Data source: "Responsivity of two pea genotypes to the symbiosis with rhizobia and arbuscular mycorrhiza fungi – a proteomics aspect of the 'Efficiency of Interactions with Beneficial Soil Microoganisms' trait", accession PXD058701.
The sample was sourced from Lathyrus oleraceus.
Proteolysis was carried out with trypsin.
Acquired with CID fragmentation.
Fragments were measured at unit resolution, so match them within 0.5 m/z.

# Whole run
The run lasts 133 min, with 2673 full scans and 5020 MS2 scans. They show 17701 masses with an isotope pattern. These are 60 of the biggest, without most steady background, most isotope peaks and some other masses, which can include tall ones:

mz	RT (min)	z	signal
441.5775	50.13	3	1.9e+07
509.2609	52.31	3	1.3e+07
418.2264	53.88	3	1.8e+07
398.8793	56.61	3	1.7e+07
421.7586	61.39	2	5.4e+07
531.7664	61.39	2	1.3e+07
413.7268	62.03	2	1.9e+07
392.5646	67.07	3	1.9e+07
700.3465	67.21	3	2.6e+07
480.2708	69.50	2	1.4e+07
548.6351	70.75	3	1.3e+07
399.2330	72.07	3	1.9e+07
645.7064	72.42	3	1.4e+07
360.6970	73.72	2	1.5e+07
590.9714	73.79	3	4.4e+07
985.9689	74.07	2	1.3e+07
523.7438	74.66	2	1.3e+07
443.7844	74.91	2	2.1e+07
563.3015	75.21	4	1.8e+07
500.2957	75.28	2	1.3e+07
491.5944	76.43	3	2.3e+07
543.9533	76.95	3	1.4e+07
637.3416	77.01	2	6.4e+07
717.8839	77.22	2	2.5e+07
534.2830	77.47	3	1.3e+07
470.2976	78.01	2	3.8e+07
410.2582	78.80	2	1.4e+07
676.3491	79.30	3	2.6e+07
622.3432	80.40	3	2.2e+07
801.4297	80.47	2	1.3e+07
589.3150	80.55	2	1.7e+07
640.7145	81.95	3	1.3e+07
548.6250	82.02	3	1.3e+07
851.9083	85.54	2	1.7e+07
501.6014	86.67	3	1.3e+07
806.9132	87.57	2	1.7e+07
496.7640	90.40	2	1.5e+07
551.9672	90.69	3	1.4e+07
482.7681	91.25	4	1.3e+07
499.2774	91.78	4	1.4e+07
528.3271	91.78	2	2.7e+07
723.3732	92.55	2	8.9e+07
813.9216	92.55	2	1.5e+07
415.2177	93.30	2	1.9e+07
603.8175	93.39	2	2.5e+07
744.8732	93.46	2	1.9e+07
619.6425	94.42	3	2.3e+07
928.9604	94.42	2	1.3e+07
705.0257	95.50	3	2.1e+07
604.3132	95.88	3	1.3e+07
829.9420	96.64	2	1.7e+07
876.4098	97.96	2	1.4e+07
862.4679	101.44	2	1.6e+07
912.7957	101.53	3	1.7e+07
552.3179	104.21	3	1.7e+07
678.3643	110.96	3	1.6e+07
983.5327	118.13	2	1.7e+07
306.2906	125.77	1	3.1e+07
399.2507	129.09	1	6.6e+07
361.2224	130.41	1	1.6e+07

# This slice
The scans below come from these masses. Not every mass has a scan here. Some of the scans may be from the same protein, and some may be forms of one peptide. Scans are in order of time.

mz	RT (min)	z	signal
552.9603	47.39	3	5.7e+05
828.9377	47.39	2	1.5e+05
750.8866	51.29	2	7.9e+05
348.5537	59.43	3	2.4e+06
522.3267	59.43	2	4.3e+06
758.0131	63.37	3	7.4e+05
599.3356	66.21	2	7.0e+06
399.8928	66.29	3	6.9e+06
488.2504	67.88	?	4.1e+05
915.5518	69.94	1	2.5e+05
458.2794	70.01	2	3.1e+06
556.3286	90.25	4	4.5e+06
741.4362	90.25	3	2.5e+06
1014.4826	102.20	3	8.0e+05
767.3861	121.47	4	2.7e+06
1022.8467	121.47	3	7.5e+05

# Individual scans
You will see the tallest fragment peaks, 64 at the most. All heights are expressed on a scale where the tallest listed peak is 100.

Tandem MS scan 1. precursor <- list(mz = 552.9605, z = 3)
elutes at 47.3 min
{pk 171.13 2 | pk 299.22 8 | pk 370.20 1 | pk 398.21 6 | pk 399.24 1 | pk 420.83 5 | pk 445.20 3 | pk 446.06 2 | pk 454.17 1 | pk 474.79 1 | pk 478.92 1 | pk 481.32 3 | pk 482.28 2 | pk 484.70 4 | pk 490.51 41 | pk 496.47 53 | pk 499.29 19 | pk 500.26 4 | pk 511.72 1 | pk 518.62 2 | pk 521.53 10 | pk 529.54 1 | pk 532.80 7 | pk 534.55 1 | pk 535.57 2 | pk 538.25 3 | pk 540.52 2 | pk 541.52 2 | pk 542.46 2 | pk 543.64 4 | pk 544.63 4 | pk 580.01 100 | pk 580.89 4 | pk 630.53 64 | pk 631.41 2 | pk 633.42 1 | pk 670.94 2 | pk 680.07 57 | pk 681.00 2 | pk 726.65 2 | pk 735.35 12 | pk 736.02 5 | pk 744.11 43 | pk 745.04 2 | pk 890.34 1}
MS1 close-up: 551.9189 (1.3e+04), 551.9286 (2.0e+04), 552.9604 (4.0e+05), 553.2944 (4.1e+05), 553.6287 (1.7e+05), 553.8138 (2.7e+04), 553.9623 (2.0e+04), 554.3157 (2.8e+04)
Best candidate: AVQVTGPDGASVQGSKR
P(correct): 90%
Close rivals: none close
From: Uncharacterized protein (KIW84_073946, A0A9D4VQJ5)
Peak annotations:
b2+	171.13
b3+	299.22
b4+	398.21
b4+ isotope	399.24
y13+++	420.83
y9++	445.20
b5-H2O+	481.32
y15+++	496.47
b5+	499.29
b5+ isotope	500.26
b12-H2O++	532.80
b6-H2O+	538.25
y12++	580.01
y13++	630.53
y14++	680.07
y15-NH3++ or y15-H2O++	735.35
y15++	744.11

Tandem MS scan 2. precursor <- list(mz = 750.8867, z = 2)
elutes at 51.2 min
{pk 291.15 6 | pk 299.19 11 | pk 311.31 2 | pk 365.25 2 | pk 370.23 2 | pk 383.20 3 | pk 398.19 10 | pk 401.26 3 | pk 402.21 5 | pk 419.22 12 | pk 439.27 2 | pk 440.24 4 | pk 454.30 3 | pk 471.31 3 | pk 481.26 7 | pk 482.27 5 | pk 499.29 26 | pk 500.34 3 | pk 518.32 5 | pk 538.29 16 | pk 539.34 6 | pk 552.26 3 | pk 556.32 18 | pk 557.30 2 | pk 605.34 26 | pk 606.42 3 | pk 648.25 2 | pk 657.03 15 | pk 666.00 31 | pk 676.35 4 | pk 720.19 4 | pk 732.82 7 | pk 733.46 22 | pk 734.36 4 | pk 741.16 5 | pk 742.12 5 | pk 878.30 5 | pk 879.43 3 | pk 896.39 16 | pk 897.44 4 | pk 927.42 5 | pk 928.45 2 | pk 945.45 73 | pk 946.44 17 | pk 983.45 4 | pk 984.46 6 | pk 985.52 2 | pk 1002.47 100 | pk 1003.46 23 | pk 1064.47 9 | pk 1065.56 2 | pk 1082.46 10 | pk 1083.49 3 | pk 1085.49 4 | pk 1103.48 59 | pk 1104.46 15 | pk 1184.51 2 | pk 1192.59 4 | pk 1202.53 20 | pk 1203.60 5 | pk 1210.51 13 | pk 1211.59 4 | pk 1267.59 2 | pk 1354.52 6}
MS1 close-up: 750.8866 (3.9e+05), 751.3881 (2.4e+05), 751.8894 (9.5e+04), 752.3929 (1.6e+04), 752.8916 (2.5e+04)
Compared with scan 1, the neutral mass is about 156.10 Da lighter. Recurring here: that scan's b3+, b4+ and b5+. Moved by the same mass, divided by the ion's charge: that scan's y13++ to 552.26 (y12++ here), y15++ to 666.00 (y14++ here).
Best candidate: AVQVTGPDGASVQGSK
P(correct): 99%
Close rivals: none close
From: Uncharacterized protein (KIW84_073946, A0A9D4VQJ5)
Peak annotations:
y3+	291.15
b3+	299.19
a4+	370.23
b4+	398.19
y4-H2O+	401.26
y4-NH3+	402.21
y4+	419.22
a5+	471.31
b5-H2O+	481.26
b5+	499.29
y5+	518.32
b6-H2O+	538.29
y12++	552.26
b6+	556.32
b6+ isotope	557.30
y6+	605.34
y6+ isotope	606.42
y14-H2O++	657.03
y14++	666.00
y7+	676.35
y8+	733.46
y8+ isotope	734.36
b10+	896.39
b10+ isotope	897.44
y10-H2O+	927.42
y10+	945.45
y10+ isotope	946.44
b11+	983.45
y11-H2O+	984.46
y11+	1002.47
y11+ isotope	1003.46
b12-H2O+	1064.47
b12+	1082.46
b12+ isotope	1083.49
y12-H2O+	1085.49
y12+	1103.48
y12+ isotope	1104.46
y13-H2O+	1184.51
b13-H2O+	1192.59
y13+	1202.53
y13+ isotope	1203.60
b13+	1210.51
b13+ isotope	1211.59
b14+	1267.59
b15+	1354.52

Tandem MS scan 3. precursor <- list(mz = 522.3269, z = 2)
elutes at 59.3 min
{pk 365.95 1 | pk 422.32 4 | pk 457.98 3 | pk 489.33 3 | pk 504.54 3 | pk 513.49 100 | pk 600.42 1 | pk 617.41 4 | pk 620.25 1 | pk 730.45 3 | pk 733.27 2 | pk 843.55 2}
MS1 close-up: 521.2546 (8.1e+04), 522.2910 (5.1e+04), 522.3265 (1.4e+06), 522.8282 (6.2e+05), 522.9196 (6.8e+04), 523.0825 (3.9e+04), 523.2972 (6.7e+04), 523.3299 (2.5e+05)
Best candidate: EALLQTIKK
P(correct): 99%
Close rivals: none close
From: Leghemoglobin Lb5-10 (O48668)
Peak annotations:
y7++	422.32
y8++	457.98
y4+	489.33
p-H2O++	513.49
y5+	617.41
y6+	730.45

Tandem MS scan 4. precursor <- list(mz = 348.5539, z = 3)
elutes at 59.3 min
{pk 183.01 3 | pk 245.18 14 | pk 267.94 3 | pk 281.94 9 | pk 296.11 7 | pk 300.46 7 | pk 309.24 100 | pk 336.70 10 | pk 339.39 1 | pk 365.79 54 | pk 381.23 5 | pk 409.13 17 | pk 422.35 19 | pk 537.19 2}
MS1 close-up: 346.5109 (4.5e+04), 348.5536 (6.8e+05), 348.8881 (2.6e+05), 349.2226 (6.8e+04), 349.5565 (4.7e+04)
Best candidate: EALLQTIKK
P(correct): 99%
Close rivals: none close
From: Leghemoglobin Lb5-10 (O48668)
Peak annotations:
b2-H2O+	183.01
y4++	245.18
y7+++	281.94
b3-H2O+	296.11
y5++	309.24
y6++	365.79
b4-H2O+	409.13
y7++	422.35
b5-H2O+	537.19

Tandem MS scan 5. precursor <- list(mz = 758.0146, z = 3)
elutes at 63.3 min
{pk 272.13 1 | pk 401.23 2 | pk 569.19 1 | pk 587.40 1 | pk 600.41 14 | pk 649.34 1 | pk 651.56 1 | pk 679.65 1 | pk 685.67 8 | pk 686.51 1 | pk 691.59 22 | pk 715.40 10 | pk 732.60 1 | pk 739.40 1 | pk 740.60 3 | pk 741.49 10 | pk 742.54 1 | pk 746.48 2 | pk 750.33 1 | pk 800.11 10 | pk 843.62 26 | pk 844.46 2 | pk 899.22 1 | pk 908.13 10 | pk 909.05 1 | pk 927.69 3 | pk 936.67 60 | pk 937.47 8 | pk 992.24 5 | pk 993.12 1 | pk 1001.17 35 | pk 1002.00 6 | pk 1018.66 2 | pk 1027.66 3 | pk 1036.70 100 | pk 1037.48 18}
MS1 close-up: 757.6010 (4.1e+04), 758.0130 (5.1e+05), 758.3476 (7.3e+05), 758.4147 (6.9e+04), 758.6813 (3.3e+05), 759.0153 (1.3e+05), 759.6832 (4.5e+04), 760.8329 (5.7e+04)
Best candidate: SLAEGESVEYQVESDSDGRSK
P(correct): 90%
Close rivals: none close
From: Uncharacterized protein (KIW84_073946, A0A9D4VQJ5)
Peak annotations:
b4+	401.23
y12++ or y19-H2O+++	685.67
y19+++	691.59
y13-H2O++	741.49
y14++	800.11
y15++	843.62
y16++	908.13
y17-H2O++	927.69
y17++	936.67
y18++	1001.17
y19-H2O++	1027.66
y19++	1036.70

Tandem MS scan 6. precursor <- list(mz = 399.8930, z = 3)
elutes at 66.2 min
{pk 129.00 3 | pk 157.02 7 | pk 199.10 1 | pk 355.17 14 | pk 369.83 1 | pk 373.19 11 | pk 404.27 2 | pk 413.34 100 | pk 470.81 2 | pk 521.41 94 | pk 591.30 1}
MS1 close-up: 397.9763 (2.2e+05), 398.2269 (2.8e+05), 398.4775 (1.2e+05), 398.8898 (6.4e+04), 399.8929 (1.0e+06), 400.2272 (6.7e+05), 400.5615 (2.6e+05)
Best candidate: GVTDPHFVVVK
P(correct): 90%
Close rivals: none close
From: Leghemoglobin Lb5-10 (O48668)
Peak annotations:
b2+	157.02
b4-H2O+	355.17
b4+	373.19
y7-H2O++	404.27
y7++	413.34
y8++	470.81
y9++	521.41
y5+	591.30

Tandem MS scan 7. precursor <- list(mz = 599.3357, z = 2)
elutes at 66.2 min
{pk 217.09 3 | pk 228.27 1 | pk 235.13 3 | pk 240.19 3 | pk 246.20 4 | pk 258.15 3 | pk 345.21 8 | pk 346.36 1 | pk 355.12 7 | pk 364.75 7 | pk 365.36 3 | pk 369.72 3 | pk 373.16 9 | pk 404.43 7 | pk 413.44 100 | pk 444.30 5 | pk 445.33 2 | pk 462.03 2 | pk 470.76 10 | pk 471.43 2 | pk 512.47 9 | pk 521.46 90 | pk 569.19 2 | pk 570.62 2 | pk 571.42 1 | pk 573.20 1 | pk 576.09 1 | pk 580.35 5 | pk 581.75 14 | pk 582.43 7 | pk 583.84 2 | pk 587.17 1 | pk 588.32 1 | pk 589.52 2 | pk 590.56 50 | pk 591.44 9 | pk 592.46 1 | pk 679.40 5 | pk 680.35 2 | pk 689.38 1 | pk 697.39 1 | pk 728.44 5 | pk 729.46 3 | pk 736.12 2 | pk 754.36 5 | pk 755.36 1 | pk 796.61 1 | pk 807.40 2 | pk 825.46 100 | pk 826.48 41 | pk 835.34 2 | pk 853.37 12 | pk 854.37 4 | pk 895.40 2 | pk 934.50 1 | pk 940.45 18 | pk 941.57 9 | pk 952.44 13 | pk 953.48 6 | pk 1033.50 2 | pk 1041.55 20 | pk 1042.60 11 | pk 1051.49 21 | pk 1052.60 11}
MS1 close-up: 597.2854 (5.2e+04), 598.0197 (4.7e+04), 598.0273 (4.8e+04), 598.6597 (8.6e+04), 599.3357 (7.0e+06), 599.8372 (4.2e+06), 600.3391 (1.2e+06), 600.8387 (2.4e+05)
The same neutral mass as scan 6, at another charge and at about the same time. Shared peaks include scan 6's b4+, y7++, y8++ and y9++.
Best candidate: GVTDPHFVVVK
P(correct): 99%
Close rivals: none close
From: Leghemoglobin Lb5-10 (O48668)
Peak annotations:
b3-H2O+	240.19
y2+	246.20
b3+	258.15
y3+	345.21
b4-H2O+	355.12
y6++	364.75
b4+	373.16
y7++	413.44
y4+	444.30
y4+ isotope	445.33
y8++	470.76
y9-H2O++	512.47
y9++	521.46
p-H2O++	590.56
y6+	728.44
y6+ isotope	729.46
b7+	754.36
b7+ isotope	755.36
y7-H2O+	807.40
y7+	825.46
y7+ isotope	826.48
b8+	853.37
b8+ isotope	854.37
y8+	940.45
y8+ isotope	941.57
b9+	952.44
b9+ isotope	953.48
y9+	1041.55
y9+ isotope	1042.60
b10+	1051.49
b10+ isotope	1052.60

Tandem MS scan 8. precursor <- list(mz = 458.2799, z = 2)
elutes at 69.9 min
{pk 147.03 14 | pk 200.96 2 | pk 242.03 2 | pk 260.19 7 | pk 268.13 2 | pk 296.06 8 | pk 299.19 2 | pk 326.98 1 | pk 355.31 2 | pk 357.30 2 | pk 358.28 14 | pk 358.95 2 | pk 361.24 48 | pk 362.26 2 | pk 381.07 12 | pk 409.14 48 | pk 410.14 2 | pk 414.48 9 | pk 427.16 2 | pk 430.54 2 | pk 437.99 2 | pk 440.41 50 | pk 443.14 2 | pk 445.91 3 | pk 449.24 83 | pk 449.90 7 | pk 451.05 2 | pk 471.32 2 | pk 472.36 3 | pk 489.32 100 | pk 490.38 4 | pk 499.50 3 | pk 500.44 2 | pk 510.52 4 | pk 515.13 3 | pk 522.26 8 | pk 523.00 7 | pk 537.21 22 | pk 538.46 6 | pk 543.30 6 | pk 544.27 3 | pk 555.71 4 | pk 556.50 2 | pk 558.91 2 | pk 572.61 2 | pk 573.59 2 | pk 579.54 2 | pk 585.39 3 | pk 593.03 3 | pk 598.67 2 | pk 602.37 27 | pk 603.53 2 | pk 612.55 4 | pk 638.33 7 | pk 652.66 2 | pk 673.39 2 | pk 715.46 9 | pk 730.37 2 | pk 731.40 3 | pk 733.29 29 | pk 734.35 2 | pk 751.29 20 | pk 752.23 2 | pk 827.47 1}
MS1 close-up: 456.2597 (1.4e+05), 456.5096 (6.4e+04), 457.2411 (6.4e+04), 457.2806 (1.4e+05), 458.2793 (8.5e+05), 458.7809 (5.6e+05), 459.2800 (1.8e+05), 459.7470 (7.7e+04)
Compared with scan 3, this peptide measures about 128.09 Da lighter. Moved by the same mass, divided by the ion's charge: scan 3's y4+ to 361.24 (y3+ here), y5+ to 489.32 (y4+ here), y6+ to 602.37 (y5+ here), y7++ to 358.28 (y6++ here).
Best candidate: EALLQTIK
P(correct): 99%
Close rivals: none close
From: Leghemoglobin Lb5-10 (O48668)
Peak annotations:
y1+	147.03
y2+	260.19
b3-H2O+	296.06
y6++	358.28
y3+	361.24
y3+ isotope	362.26
b4-H2O+	409.14
b4-H2O+ isotope	410.14
p-H2O++	449.24
y4-H2O+	471.32
y4-NH3+	472.36
y4+	489.32
y4+ isotope	490.38
b5-H2O+	537.21
y5-NH3+	585.39
y5+	602.37
y5+ isotope	603.53
b6-H2O+	638.33
y6+	715.46
b7-H2O+	751.29
b7-H2O+ isotope	752.23

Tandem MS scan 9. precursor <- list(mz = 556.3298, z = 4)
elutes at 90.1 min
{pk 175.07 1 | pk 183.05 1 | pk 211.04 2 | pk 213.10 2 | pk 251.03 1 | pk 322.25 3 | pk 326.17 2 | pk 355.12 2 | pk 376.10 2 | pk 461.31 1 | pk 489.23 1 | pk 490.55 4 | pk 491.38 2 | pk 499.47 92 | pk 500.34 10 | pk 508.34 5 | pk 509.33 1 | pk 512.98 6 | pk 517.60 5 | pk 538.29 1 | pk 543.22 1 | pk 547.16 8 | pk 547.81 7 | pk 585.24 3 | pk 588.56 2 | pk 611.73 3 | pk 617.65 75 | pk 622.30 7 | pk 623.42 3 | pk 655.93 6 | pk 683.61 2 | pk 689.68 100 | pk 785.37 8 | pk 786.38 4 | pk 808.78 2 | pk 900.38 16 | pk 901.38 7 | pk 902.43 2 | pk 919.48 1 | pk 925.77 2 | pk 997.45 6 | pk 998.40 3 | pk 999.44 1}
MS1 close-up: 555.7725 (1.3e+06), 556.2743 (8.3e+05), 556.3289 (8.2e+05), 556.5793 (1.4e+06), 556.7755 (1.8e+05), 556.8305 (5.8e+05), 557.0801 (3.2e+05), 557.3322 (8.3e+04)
Best candidate: GVTDPHFVVVKEALLQTIKK
P(correct): 90%
Close rivals: none close
From: Leghemoglobin Lb5-10 (O48668)
Peak annotations:
b4-H2O+	355.12
y13+++	490.55
y15+++	585.24
y16+++ or y5+	617.65
y17+++	655.93
y18+++	689.68
y14++	808.78

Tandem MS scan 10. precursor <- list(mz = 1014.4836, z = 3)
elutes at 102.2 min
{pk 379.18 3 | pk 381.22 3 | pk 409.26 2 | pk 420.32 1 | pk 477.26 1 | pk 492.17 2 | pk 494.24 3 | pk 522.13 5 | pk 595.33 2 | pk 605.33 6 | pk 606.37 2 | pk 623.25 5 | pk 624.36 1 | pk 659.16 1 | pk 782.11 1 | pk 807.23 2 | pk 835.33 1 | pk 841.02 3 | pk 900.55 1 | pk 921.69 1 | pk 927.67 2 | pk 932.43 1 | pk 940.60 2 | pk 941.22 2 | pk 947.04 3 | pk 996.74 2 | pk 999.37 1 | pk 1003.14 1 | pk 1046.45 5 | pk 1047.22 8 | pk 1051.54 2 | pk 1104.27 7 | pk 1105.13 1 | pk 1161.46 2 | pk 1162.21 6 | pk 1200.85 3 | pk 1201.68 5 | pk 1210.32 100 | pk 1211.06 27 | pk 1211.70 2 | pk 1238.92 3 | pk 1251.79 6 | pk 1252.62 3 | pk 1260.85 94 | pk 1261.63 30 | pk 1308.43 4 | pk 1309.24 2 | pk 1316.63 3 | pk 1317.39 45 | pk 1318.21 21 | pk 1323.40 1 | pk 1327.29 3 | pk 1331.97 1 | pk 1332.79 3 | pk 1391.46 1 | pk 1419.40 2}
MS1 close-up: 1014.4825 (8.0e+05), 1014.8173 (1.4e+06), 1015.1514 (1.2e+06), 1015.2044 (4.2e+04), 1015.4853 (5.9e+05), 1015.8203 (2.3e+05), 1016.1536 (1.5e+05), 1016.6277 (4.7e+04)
Best candidate: GFGFITPDDGTEELFVHQSQIQTDGFR
P(correct): 99%
Close rivals: none close
From: Uncharacterized protein (KIW84_073946, A0A9D4VQJ5)
Peak annotations:
y3+	379.18
a4+	381.22
b4+	409.26
y4+	494.24
b5+	522.13
b6-H2O+	605.33
b6-H2O+ isotope	606.37
b6+	623.25
b6+ isotope	624.36
b8+	835.33
y18++	1046.45
y9+	1051.54
y19++	1104.27
y21++	1210.32
y22++	1260.85
y11+	1316.63
y23++	1317.39
y25++	1419.40

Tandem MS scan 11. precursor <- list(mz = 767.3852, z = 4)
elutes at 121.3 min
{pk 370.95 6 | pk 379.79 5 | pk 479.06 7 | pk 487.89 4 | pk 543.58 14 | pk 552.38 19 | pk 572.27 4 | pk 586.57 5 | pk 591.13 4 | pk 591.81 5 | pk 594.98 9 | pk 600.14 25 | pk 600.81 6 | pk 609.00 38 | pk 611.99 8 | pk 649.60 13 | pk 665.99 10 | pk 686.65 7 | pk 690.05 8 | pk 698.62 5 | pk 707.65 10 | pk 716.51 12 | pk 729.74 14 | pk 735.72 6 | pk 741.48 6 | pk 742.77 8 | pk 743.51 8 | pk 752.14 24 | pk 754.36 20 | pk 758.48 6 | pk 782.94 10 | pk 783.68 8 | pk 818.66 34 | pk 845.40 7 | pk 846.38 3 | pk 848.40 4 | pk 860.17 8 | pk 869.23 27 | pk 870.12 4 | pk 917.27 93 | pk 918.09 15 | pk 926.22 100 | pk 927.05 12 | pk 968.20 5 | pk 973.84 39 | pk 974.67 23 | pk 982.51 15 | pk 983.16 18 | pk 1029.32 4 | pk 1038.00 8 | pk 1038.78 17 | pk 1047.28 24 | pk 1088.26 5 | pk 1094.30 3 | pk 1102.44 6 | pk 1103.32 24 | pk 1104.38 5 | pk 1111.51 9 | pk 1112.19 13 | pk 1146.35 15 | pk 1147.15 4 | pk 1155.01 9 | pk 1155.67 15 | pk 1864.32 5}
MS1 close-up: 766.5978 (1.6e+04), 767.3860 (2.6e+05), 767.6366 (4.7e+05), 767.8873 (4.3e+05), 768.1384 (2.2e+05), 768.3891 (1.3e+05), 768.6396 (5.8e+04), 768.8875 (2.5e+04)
Best candidate: KASGNNWSEELNTAWEVAYDGLATAIKK
P(correct): 90%
Close rivals: none close
From: Leghemoglobin Lb5-10 (O48668)
Peak annotations:
b7++	379.79
b9++	487.89
b10++	552.38
b6+	572.27
b11++	609.00
b12++	665.99
y13++	690.05
y19+++	698.62
b13++	716.51
b14-H2O++	742.77
b14++	752.14
b7+	758.48
y14++	782.94
y15++	818.66
b8+	845.40
b8+ isotope	846.38
y16-H2O++	860.17
y16++	869.23
y17-H2O++	917.27
y17++	926.22
y18++	982.51
y19-H2O++	1038.00
y19++	1047.28
b10+ or y20-NH3++	1103.32
y20++	1111.51
y21-H2O++	1146.35
y21++	1155.01

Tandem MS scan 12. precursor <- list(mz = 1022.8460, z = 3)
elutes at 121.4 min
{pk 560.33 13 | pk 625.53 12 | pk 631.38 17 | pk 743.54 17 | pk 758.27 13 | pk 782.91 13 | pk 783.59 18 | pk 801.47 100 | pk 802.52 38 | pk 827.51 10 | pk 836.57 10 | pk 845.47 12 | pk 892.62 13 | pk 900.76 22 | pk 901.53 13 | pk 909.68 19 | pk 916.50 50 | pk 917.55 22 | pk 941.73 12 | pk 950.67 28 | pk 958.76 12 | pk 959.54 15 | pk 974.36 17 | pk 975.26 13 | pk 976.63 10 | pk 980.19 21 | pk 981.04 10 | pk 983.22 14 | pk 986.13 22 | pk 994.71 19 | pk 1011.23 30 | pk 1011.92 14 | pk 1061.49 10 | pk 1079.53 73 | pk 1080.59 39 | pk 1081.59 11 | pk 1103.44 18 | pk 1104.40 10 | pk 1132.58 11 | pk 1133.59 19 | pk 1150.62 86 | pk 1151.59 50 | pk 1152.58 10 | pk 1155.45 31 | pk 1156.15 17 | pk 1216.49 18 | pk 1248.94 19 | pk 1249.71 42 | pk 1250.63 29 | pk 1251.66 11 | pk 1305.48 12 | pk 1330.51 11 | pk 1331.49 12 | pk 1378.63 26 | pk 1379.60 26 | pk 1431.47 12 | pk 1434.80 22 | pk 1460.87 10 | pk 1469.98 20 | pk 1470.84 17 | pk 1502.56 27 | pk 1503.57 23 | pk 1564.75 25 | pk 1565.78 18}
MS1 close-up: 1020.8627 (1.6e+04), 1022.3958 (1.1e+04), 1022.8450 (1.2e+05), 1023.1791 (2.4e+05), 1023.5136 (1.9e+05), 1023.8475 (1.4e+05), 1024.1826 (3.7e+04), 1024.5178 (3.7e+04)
Same neutral mass as scan 11, in a different charge state and at about the same time. Recurring here: that scan's b7+, y14++ and y21++.
Best candidate: KASGNNWSEELNTAWEVAYDGLATAIKK
P(correct): 99%
Close rivals: none close
From: Leghemoglobin Lb5-10 (O48668)
Peak annotations:
y5+	560.33
y12++	625.53
y6+	631.38
b7+	758.27
y14++	782.91
y8+	801.47
y8+ isotope	802.52
b16++	909.68
y9+	916.50
y9+ isotope	917.55
b9+	974.36
b9+ isotope	975.26
b18++	994.71
y10+	1079.53
y10+ isotope	1080.59
b10+	1103.44
b10+ isotope	1104.40
y11-H2O+	1132.58
b20++ or y11-NH3+	1133.59
y11+	1150.62
y11+ isotope	1151.59
y21++	1155.45
b11+	1216.49
y12+	1249.71
y12+ isotope	1250.63
b12+	1330.51
y13+	1378.63
y13+ isotope	1379.60
b27++ or y27-H2O++	1460.87
y27++	1469.98
b14+	1502.56
b14+ isotope	1503.57
y14+	1564.75
y14+ isotope	1565.78

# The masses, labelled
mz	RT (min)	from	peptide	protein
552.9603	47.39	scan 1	AVQVTGPDGASVQGSKR	Uncharacterized protein (A0A9D4VQJ5)
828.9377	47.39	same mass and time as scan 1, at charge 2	AVQVTGPDGASVQGSKR	Uncharacterized protein (A0A9D4VQJ5)
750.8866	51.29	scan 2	AVQVTGPDGASVQGSK	Uncharacterized protein (A0A9D4VQJ5)
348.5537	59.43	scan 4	EALLQTIKK	Leghemoglobin Lb5-10 (O48668)
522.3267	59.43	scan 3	EALLQTIKK	Leghemoglobin Lb5-10 (O48668)
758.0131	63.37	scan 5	SLAEGESVEYQVESDSDGRSK	Uncharacterized protein (A0A9D4VQJ5)
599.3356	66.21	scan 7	GVTDPHFVVVK	Leghemoglobin Lb5-10 (O48668)
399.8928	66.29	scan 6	GVTDPHFVVVK	Leghemoglobin Lb5-10 (O48668)
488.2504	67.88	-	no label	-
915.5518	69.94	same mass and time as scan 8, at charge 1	EALLQTIK	Leghemoglobin Lb5-10 (O48668)
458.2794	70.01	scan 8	EALLQTIK	Leghemoglobin Lb5-10 (O48668)
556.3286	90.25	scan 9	GVTDPHFVVVKEALLQTIKK	Leghemoglobin Lb5-10 (O48668)
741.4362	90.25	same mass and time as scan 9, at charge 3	GVTDPHFVVVKEALLQTIKK	Leghemoglobin Lb5-10 (O48668)
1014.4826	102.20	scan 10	GFGFITPDDGTEELFVHQSQIQTDGFR	Uncharacterized protein (A0A9D4VQJ5)
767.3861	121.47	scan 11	KASGNNWSEELNTAWEVAYDGLATAIKK	Leghemoglobin Lb5-10 (O48668)
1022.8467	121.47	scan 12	KASGNNWSEELNTAWEVAYDGLATAIKK	Leghemoglobin Lb5-10 (O48668)

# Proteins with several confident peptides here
- Scans 1, 2, 5 and 10: 4 peptides of Uncharacterized protein (KIW84_073946, A0A9D4VQJ5). These scans cover residues 17-81 of its 207 residues.
- Scans 3, 4, 6, 7, 8, 9, 11 and 12: 5 peptides of Leghemoglobin Lb5-10 (O48668). These scans cover residues 98-144 of its 147 residues.